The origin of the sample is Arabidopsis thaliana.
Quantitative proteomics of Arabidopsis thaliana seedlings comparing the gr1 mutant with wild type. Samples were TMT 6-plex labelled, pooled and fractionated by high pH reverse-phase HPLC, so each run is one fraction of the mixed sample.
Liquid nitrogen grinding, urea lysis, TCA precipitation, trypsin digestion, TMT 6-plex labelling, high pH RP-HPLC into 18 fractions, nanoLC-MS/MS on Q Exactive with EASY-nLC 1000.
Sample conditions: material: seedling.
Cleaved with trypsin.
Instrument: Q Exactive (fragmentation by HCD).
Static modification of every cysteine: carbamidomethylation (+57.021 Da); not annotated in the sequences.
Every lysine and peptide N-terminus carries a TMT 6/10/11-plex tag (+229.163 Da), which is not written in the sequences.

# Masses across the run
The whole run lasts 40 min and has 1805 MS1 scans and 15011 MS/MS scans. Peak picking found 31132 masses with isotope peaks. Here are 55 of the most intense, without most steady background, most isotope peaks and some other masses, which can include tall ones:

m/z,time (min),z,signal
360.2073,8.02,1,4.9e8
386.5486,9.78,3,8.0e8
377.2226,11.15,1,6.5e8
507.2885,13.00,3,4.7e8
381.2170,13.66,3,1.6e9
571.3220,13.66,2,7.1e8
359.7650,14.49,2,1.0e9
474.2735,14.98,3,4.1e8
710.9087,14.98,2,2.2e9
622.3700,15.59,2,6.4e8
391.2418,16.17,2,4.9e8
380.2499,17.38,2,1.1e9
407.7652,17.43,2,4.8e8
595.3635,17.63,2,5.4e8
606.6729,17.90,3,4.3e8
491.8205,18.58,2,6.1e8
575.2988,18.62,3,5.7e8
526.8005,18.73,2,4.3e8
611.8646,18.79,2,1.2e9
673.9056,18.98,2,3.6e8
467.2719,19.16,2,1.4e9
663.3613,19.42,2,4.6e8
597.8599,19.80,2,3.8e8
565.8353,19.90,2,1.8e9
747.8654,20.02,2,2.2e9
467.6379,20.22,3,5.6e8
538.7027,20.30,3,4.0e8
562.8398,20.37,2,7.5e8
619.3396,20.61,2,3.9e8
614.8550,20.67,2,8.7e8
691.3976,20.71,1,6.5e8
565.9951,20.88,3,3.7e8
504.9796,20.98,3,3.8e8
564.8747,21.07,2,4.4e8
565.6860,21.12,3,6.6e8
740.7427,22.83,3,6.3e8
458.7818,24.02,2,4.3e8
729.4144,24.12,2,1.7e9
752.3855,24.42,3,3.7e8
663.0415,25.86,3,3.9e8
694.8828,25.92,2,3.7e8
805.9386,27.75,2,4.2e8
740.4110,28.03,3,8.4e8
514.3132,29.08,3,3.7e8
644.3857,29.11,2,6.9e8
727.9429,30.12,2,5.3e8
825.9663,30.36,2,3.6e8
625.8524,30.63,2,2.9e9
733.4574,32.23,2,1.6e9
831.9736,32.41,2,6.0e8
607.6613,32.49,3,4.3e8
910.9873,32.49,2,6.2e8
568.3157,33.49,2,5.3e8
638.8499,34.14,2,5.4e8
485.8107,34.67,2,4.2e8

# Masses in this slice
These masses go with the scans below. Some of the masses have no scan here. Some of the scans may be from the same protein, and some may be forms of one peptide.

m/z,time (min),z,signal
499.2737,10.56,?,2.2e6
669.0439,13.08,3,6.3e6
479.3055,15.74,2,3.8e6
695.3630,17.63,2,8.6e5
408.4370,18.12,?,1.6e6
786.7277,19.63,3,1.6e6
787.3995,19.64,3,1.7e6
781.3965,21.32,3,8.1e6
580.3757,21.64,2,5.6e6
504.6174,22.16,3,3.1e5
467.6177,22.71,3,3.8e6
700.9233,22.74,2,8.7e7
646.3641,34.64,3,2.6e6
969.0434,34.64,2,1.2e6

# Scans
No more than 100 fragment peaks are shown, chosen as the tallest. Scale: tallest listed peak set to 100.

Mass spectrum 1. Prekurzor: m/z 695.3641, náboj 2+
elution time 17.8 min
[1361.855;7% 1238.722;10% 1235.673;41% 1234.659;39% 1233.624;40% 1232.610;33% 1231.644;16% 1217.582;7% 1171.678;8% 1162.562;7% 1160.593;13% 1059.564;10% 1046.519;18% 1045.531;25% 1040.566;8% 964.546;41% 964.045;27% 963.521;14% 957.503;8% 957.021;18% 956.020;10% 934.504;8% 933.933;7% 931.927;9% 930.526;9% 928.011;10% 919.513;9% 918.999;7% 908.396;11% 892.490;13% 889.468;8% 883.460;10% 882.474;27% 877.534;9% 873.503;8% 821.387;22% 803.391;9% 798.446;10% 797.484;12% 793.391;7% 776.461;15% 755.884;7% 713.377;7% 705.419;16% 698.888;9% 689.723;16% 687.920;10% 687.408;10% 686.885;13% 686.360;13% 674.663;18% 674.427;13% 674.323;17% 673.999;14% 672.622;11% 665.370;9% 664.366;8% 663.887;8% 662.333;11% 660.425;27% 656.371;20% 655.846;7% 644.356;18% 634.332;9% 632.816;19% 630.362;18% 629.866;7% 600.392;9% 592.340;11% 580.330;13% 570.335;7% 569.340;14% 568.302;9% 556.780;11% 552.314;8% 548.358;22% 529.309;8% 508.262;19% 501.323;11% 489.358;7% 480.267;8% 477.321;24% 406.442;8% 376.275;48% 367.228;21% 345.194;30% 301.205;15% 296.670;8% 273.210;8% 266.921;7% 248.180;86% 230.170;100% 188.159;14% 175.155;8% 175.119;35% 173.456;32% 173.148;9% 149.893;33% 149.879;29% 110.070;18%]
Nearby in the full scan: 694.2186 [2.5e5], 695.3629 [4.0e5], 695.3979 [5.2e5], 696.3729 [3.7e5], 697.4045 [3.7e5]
Best candidate: DYPESPPTVR
Assignment confidence: 0.90
From: Ubiquitin-conjugating enzyme E2 variant 1B (UEV1B, Q9CAB6)
Identified fragments: 175.12 is y1; 230.17 is intact tag; 345.19 is b1; 480.27 is a2; 508.26 is b2; 552.31 is y5-17; 569.34 is y5; 656.37 is y6; 686.36 is parent-18^2+; 793.39 is a5; 821.39 is b5; 882.47 is y8; 1045.53 is y9

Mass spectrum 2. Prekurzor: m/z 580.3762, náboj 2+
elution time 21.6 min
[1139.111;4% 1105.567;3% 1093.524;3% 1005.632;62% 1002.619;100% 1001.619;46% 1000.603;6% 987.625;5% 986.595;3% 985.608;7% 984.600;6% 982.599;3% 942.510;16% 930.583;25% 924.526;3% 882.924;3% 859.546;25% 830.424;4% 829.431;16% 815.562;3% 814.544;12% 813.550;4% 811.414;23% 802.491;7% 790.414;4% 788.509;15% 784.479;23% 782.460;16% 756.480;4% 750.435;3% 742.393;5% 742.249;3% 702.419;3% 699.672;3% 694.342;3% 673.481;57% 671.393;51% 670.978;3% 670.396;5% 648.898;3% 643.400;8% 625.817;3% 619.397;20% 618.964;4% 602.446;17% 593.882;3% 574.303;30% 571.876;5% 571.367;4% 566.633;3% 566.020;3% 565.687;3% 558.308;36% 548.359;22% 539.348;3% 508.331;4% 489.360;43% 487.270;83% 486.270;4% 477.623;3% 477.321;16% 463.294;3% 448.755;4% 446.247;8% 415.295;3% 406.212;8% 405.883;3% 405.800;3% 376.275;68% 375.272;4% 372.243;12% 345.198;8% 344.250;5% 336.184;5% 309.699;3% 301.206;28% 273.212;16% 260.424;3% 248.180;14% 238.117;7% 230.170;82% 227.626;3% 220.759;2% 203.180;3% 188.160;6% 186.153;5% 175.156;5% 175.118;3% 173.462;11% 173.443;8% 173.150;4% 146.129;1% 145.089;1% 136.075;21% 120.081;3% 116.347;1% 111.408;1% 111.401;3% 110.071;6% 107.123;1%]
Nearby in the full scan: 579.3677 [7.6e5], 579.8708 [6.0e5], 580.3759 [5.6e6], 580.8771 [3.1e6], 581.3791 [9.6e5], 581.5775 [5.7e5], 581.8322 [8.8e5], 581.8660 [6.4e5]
Best candidate: AADAILK
Assignment confidence: 0.99
From: N-terminal acetyltransferase A complex auxiliary subunit NAA15 (NAA15, Q8VZM1)
Identified fragments: 230.17 is intact tag; 273.21 is a1; 301.21 is b1; 344.25 is a2; 372.24 is b2; 376.28 is y1; 487.27 is b3; 489.36 is y2; 558.31 is b4; 571.37 is parent-18^2+; 602.45 is y3; 643.40 is a5; 671.39 is b5; 673.48 is y4; 756.48 is a6; 784.48 is b6; 788.51 is y5; 859.55 is y6

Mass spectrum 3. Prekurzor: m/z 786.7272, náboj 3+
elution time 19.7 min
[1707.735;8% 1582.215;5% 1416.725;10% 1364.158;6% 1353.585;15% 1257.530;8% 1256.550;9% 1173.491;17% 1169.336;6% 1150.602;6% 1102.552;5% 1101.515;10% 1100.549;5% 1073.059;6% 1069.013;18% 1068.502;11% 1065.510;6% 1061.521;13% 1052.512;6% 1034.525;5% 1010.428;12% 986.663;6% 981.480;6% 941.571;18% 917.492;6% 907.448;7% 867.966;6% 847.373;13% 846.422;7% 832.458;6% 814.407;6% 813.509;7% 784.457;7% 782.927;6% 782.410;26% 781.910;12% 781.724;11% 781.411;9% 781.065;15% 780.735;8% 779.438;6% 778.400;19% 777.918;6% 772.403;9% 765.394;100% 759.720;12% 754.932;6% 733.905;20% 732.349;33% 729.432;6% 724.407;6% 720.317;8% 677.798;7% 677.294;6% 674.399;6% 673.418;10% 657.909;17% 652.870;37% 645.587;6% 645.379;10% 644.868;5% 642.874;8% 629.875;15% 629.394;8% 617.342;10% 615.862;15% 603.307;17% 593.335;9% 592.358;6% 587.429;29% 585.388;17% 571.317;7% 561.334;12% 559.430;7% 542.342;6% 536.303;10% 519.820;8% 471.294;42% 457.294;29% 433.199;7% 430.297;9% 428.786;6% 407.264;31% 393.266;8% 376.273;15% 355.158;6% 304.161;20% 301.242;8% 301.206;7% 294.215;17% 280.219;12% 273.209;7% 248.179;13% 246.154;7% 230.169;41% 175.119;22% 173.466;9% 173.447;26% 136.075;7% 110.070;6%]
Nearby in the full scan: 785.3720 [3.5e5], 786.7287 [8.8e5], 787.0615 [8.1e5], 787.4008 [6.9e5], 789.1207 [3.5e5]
Best candidate: KPEQPM(+15.99)YYDEGLEER
Assignment confidence: 0.99
From: Low-density receptor-like protein (At3g02900, F4IYH7)
Identified fragments: 136.08 is imm(Y); 175.12 is y1; 230.17 is intact tag; 294.22 is b1^2+; 304.16 is y2; 355.16 is internal PEQ; 407.26 is b3^2+; 433.20 is y3; 471.29 is b4^2+; 519.82 is b5^2+; 559.43 is a1; 587.43 is b1; 593.34 is b6^2+; 603.31 is y5; 732.35 is y6; 765.39 is parent-64^3+; 780.74 is parent-18^3+; 781.07 is parent-17^3+; 813.51 is b3; 847.37 is y7; 941.57 is b4; 1010.43 is y8; 1173.49 is y9; 1353.59 is y11-64; 1707.74 is y14-64

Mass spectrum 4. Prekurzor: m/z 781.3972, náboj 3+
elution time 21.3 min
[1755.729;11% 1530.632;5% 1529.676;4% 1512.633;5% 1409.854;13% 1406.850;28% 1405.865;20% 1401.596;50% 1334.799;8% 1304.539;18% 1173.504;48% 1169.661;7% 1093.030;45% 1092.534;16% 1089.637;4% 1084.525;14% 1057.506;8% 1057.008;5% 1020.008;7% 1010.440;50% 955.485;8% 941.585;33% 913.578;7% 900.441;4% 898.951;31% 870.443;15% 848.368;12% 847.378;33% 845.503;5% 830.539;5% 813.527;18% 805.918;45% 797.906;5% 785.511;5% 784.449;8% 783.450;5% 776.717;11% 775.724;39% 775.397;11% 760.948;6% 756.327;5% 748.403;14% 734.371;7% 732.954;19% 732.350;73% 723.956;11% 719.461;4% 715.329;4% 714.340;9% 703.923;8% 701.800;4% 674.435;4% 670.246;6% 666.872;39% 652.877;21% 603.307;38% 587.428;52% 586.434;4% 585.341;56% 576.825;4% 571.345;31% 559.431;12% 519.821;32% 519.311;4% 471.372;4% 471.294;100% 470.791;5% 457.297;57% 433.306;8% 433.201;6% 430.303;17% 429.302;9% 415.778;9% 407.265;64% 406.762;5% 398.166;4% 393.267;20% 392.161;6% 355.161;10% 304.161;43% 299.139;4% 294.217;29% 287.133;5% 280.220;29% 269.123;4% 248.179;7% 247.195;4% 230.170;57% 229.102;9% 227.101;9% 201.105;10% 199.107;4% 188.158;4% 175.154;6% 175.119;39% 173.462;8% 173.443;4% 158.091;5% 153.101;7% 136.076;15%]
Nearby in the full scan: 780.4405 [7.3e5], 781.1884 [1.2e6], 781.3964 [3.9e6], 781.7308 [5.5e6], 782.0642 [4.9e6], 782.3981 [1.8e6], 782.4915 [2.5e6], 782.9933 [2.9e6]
Relative to scan 3, this peptide measures about 15.99 Da lighter. Recurring here: that scan's y1, y2, y3, y5, y6, y7, y8 and y9. Moved by the same mass, divided by the ion's charge: that scan's b6^2+ to 585.34.
Best candidate: KPEQPMYYDEGLEER
Assignment confidence: 0.99
From: Low-density receptor-like protein (At3g02900, F4IYH7)
Identified fragments: 136.08 is imm(Y); 158.09 is y1-17; 175.12 is y1; 199.11 is internal PE-28; 201.11 is internal PM-28; 227.10 is internal PE; 229.10 is internal PM; 230.17 is intact tag; 287.13 is y2-17; 294.22 is b1^2+; 304.16 is y2; 355.16 is internal PEQ; 392.16 is internal PMY; 407.27 is b3^2+; 433.20 is y3; 471.29 is b4^2+; 519.82 is b5^2+; 559.43 is a1; 576.83 is b6-17^2+; 585.34 is b6^2+; 587.43 is b1; 603.31 is y5; 666.87 is b7^2+; 714.34 is y6-18; 715.33 is y6-17; 732.35 is y6; 748.40 is b8^2+; 756.33 is y12-18^2+; 775.40 is parent-18^3+; 775.72 is parent-17^3+; 805.92 is b9^2+; 813.53 is b3; 847.38 is y7; 870.44 is b10^2+; 898.95 is b11^2+; 941.59 is b4; 955.49 is b12^2+; 1010.44 is y8; 1020.01 is b13^2+; 1084.53 is b14^2+; 1169.66 is b6; 1173.50 is y9; 1304.54 is y10; 1401.60 is y11; 1512.63 is y12-17

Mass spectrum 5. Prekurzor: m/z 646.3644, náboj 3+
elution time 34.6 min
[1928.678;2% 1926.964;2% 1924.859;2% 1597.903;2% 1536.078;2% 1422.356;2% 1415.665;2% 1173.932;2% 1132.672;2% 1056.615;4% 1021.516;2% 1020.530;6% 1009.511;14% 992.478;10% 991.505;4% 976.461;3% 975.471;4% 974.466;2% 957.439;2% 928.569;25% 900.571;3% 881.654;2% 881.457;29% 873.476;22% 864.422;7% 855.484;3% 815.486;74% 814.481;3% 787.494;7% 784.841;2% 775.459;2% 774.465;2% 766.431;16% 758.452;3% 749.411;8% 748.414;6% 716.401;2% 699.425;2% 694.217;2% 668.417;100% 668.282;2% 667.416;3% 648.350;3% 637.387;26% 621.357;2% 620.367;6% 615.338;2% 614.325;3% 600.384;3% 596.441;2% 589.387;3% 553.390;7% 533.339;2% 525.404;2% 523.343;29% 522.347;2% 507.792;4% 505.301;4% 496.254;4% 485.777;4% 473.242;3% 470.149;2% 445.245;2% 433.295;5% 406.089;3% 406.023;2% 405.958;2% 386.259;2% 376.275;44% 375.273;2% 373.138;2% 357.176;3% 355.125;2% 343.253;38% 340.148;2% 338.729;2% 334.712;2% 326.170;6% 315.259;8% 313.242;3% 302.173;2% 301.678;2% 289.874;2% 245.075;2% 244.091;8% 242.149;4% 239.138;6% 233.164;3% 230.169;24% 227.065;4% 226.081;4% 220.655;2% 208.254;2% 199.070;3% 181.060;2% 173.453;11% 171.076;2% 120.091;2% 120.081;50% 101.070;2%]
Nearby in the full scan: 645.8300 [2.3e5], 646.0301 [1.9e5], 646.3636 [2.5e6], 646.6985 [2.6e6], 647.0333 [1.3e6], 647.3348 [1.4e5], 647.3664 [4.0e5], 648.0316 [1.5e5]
Best candidate: IPLDFLQDENFK
Assignment confidence: 0.99
From: N-terminal acetyltransferase A complex auxiliary subunit NAA15 (NAA15, Q8VZM1)
Identified fragments: 101.07 is imm(Q); 120.08 is imm(F); 227.07 is internal DE-18; 230.17 is intact tag; 242.15 is internal LQ; 244.09 is internal QD; 245.08 is internal DE; 315.26 is a1; 326.17 is internal PLD; 343.25 is b1; 355.13 is internal QDE-18; 357.18 is internal LQD; 373.14 is internal QDE; 376.28 is y1; 473.24 is internal PLDF; 496.25 is y6-18^2+; 523.34 is y2; 553.39 is b3; 637.39 is y3; 668.42 is b4; 748.41 is y4-18; 766.43 is y4; 787.49 is a5; 815.49 is b5; 864.42 is y5-17; 881.46 is y5; 900.57 is a6; 928.57 is b6; 991.51 is y6-18; 992.48 is y6-17; 1009.51 is y6

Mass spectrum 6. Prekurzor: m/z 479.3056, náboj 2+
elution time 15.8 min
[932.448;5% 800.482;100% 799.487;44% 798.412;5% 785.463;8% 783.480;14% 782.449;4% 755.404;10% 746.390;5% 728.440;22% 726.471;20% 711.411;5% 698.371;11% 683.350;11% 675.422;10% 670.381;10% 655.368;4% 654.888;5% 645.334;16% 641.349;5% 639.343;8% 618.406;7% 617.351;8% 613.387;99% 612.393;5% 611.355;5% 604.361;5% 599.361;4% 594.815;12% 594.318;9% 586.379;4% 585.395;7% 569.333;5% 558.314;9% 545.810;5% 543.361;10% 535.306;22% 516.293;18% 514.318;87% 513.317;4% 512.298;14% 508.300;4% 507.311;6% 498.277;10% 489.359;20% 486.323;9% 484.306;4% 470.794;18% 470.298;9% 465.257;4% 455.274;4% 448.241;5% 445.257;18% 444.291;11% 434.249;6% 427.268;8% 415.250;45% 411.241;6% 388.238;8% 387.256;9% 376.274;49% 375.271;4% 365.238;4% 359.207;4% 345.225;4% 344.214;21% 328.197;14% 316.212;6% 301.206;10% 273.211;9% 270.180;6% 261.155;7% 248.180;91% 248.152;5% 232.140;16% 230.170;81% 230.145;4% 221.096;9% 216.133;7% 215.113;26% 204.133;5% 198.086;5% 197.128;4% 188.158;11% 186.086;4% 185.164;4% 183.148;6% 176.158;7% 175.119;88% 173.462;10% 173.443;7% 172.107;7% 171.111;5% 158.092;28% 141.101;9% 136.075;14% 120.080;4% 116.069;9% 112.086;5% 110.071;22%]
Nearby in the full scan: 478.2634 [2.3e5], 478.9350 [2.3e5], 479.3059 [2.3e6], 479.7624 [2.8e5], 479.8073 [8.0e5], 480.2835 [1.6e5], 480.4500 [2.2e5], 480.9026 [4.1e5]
Best candidate: NAVVIGR
Assignment confidence: 0.99
From: Bifunctional protein FolD 1, mitochondrial (FOLD1, A2RVV7)
Identified fragments: 112.09 is imm(R-17); 158.09 is y1-17; 175.12 is y1; 215.11 is y2-17; 230.17 is intact tag; 232.14 is y2; 270.18 is internal AVV; 328.20 is y3-17; 344.21 is b1; 345.23 is y3; 387.26 is a2; 415.25 is b2; 427.27 is y4-17; 444.29 is y4; 470.30 is parent-18^2+; 470.79 is parent-17^2+; 486.32 is a3; 514.32 is b3; 543.36 is y5; 585.40 is a4; 613.39 is b4; 726.47 is b5

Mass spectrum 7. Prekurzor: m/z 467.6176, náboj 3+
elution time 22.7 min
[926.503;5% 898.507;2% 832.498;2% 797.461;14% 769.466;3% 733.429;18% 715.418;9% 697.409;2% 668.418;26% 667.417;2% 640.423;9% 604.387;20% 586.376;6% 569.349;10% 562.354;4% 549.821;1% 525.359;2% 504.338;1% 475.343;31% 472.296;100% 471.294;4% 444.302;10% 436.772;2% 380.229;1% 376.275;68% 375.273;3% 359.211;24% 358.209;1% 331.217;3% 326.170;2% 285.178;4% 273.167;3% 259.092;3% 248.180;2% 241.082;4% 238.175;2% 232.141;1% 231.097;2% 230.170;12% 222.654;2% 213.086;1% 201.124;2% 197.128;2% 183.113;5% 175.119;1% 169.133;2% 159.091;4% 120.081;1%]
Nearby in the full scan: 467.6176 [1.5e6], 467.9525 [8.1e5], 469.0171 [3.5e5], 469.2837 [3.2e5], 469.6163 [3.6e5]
Best candidate: EIPVEEVK
Assignment confidence: 0.99
From: Plasma membrane-associated cation-binding protein 1 (PCAP1, Q96262)
Identified fragments: 169.13 is internal PV-28; 197.13 is internal PV; 230.17 is intact tag; 231.10 is internal EE-28; 238.18 is y2^2+; 241.08 is internal EE-18; 259.09 is internal EE; 326.17 is internal PVE; 331.22 is a1; 358.21 is y4-18^2+; 359.21 is b1; 376.28 is y1; 444.30 is a2; 472.30 is b2; 475.34 is y2; 569.35 is b3; 586.38 is y3-18; 604.39 is y3; 640.42 is a4; 668.42 is b4; 715.42 is y4-18; 733.43 is y4; 769.47 is a5; 797.46 is b5; 832.50 is y5; 898.51 is a6; 926.50 is b6

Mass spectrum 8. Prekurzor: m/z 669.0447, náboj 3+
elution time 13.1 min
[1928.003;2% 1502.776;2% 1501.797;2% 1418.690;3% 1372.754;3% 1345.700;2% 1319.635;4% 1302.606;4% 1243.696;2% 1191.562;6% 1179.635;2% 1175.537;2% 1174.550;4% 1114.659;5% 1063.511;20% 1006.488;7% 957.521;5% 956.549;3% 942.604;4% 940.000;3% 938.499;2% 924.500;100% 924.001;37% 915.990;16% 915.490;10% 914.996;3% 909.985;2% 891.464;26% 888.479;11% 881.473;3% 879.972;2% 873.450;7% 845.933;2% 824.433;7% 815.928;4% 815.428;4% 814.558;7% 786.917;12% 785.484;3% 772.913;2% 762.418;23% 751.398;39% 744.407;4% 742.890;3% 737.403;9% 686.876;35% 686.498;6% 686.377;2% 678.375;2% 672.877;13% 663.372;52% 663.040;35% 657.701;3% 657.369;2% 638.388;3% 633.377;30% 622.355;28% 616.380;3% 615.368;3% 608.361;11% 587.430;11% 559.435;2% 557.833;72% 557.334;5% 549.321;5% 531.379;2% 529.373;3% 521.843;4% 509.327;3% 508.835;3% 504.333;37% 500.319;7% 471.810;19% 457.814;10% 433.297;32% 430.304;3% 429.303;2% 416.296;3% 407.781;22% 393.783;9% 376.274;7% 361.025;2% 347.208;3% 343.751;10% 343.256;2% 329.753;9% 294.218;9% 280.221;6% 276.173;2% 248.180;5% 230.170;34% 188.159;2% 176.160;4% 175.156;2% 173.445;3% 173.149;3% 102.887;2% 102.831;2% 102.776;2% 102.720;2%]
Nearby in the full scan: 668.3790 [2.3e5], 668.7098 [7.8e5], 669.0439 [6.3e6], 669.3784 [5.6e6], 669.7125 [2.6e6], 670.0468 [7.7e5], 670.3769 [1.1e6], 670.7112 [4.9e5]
Best candidate: KVQQGDEEEAGK
Assignment confidence: 0.99
From: Probable sugar phosphate/phosphate translocator At4g32390 (At4g32390, Q9SUV2)
Identified fragments: 230.17 is intact tag; 294.22 is b1^2+; 343.75 is b2^2+; 376.27 is y1; 407.78 is b3^2+; 433.30 is y2; 471.81 is b4^2+; 500.32 is b5^2+; 504.33 is y3; 549.32 is b6-17^2+; 557.83 is b6^2+; 559.44 is a1; 587.43 is b1; 615.37 is y4-18; 622.36 is b7^2+; 633.38 is y4; 663.04 is parent-18^3+; 663.37 is parent-17^3+; 686.50 is b2; 686.88 is b8^2+; 742.89 is b9-17^2+; 744.41 is y5-18; 751.40 is b9^2+; 762.42 is y5; 786.92 is b10^2+; 814.56 is b3; 815.43 is b11^2+; 815.93 is b11^2+ isotope; 873.45 is y6-18; 891.46 is y6; 942.60 is b4; 1006.49 is y7; 1063.51 is y8; 1114.66 is b6; 1174.55 is y9-17; 1191.56 is y9; 1243.70 is b7; 1302.61 is y10-17; 1319.64 is y10; 1372.75 is b8; 1418.69 is y11; 1501.80 is b9

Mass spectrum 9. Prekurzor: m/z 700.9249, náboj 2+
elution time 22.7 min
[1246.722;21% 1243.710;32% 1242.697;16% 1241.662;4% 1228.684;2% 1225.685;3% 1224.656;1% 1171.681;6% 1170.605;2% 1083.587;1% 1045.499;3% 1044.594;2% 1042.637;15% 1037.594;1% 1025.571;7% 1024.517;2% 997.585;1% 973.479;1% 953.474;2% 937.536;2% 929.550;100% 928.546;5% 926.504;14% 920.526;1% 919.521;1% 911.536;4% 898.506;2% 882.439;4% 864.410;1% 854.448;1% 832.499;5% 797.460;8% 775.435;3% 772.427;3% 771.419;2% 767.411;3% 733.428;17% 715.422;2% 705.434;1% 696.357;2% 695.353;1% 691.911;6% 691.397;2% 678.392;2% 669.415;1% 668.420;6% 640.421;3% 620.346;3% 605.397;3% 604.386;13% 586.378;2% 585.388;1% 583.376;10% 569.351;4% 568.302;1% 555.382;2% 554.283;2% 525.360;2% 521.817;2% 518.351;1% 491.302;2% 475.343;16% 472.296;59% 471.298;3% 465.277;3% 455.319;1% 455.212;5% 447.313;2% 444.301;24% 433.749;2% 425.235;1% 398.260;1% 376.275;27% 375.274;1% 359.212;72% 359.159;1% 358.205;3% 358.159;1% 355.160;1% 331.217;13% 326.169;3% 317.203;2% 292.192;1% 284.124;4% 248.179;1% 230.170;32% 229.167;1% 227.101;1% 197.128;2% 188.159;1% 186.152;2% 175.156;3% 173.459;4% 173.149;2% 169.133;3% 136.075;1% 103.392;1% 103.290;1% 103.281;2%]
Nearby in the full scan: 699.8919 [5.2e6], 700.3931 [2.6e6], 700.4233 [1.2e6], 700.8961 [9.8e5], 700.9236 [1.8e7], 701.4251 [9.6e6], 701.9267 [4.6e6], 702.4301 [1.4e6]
Same neutral mass as scan 7, in a different charge state and at about the same time. Shared peaks include that scan's b4, b5, b6, y1, y2, y3, y4 and y5.
Best candidate: EIPVEEVK
Assignment confidence: 0.99
From: Plasma membrane-associated cation-binding protein 1 (PCAP1, Q96262)
Identified fragments: 169.13 is internal PV-28; 197.13 is internal PV; 230.17 is intact tag; 326.17 is internal PVE; 331.22 is a1; 358.16 is internal VEE; 359.21 is b1; 376.28 is y1; 444.30 is a2; 455.21 is internal PVEE; 465.28 is y6^2+; 472.30 is b2; 475.34 is y2; 521.82 is y7^2+; 554.28 is internal PVEEV; 569.35 is b3; 586.38 is y3-18; 604.39 is y3; 640.42 is a4; 668.42 is b4; 691.91 is parent-18^2+; 715.42 is y4-18; 733.43 is y4; 797.46 is b5; 832.50 is y5; 898.51 is a6; 911.54 is y6-18; 926.50 is b6; 929.55 is y6; 1025.57 is b7; 1042.64 is y7

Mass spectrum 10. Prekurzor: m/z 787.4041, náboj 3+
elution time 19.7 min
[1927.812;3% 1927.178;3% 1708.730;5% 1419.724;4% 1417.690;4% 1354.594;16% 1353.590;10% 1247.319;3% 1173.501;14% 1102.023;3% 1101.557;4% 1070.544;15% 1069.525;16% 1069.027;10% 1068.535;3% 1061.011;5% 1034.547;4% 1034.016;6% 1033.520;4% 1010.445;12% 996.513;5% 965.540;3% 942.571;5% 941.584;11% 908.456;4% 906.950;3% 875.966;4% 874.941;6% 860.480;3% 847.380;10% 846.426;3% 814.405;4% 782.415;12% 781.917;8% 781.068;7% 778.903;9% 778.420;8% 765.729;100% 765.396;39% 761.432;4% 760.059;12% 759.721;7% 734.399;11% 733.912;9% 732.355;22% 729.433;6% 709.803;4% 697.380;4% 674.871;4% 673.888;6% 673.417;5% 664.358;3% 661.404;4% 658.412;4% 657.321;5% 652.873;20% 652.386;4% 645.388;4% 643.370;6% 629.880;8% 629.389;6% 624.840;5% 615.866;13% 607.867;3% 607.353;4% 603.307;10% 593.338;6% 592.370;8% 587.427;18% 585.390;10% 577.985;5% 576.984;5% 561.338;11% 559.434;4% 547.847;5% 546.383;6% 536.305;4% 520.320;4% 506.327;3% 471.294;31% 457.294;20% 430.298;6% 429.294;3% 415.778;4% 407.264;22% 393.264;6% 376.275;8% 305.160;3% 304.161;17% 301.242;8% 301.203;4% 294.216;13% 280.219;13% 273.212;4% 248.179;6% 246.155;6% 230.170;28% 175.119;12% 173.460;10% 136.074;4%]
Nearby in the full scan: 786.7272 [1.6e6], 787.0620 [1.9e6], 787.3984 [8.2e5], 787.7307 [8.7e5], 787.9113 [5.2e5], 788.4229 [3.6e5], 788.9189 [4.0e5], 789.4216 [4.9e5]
Best candidate: KPEQPM(+15.99)YYDEGLEER at M+2
Assignment confidence: 0.90
From: Low-density receptor-like protein (At3g02900, F4IYH7)
Identified fragments: 136.07 is imm(Y); 175.12 is y1; 230.17 is intact tag; 294.22 is b1^2+; 304.16 is y2; 407.26 is b3^2+; 471.29 is b4^2+; 559.43 is a1; 587.43 is b1; 593.34 is b6^2+; 603.31 is y5; 674.87 is b7^2+; 732.36 is y6; 765.40 is parent-64^3+; 765.73 is parent-64^3+ isotope; 847.38 is y7; 906.95 is b11^2+; 941.58 is b4; 1010.45 is y8; 1173.50 is y9; 1353.59 is y11-64; 1354.59 is y11-64 isotope

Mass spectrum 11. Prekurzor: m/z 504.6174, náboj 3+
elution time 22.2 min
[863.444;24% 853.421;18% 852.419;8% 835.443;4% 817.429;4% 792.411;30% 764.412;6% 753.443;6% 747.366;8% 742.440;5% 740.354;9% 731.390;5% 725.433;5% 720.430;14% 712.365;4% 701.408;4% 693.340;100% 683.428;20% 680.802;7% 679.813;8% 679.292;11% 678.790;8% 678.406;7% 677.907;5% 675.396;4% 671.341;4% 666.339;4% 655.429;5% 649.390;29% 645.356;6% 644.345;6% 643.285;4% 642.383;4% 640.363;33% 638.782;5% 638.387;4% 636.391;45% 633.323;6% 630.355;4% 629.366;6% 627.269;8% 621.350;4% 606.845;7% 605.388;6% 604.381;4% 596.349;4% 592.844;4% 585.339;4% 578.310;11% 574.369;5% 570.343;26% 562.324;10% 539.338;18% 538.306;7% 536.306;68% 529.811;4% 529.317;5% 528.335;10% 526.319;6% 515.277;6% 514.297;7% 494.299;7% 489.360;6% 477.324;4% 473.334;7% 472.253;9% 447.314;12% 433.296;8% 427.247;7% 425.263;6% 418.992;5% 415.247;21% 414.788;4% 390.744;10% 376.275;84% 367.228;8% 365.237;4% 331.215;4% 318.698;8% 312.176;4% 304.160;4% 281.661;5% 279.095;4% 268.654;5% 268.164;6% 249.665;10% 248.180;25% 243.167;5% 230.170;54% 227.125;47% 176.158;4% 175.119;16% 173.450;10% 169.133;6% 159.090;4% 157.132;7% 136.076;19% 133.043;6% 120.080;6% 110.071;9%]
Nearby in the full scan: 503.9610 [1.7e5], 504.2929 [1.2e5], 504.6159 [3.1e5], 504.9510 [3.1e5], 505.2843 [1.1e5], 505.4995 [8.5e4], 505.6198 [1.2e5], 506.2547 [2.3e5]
Best candidate: GQYDVALCK
Assignment confidence: 0.90
From: N-terminal acetyltransferase A complex auxiliary subunit NAA15 (NAA15, Q8VZM1)
Identified fragments: 133.04 is imm(C(cam)); 136.08 is imm(Y); 230.17 is intact tag; 268.65 is y2^2+; 312.18 is y6^3+; 376.28 is y1; 415.25 is b2; 536.31 is y2; 578.31 is b3; 649.39 is y3; 693.34 is b4; 720.43 is y4; 764.41 is a5; 792.41 is b5; 863.44 is b6

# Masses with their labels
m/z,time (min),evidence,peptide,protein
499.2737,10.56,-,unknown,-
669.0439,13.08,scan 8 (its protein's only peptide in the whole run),KVQQGDEEEAGK,At4g32390 (rests on one peptide)
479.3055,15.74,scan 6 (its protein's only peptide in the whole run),NAVVIGR,FOLD1 (rests on one peptide)
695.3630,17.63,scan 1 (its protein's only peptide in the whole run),DYPESPPTVR,UEV1B (rests on one peptide)
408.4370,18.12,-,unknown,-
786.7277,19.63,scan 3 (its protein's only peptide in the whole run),KPEQPM(+15.99)YYDEGLEER,Low-density receptor-like protein (F4IYH7) (rests on one peptide)
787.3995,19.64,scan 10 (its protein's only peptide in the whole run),KPEQPM(+15.99)YYDEGLEER at M+2,Low-density receptor-like protein (F4IYH7) (rests on one peptide)
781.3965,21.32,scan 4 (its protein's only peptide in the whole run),KPEQPMYYDEGLEER,Low-density receptor-like protein (F4IYH7) (rests on one peptide)
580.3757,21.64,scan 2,AADAILK,NAA15
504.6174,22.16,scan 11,GQYDVALCK,NAA15
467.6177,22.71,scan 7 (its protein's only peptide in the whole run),EIPVEEVK,PCAP1 (rests on one peptide)
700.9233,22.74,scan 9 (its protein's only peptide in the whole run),EIPVEEVK,PCAP1 (rests on one peptide)
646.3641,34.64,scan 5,IPLDFLQDENFK,NAA15
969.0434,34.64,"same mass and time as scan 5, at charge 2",IPLDFLQDENFK,NAA15

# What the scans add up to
- Scans 2, 5 and 11: 3 peptides of N-terminal acetyltransferase A complex auxiliary subunit NAA15 (NAA15, Q8VZM1). These scans cover residues 31-37, 304-315 and 394-402 of its 897 residues.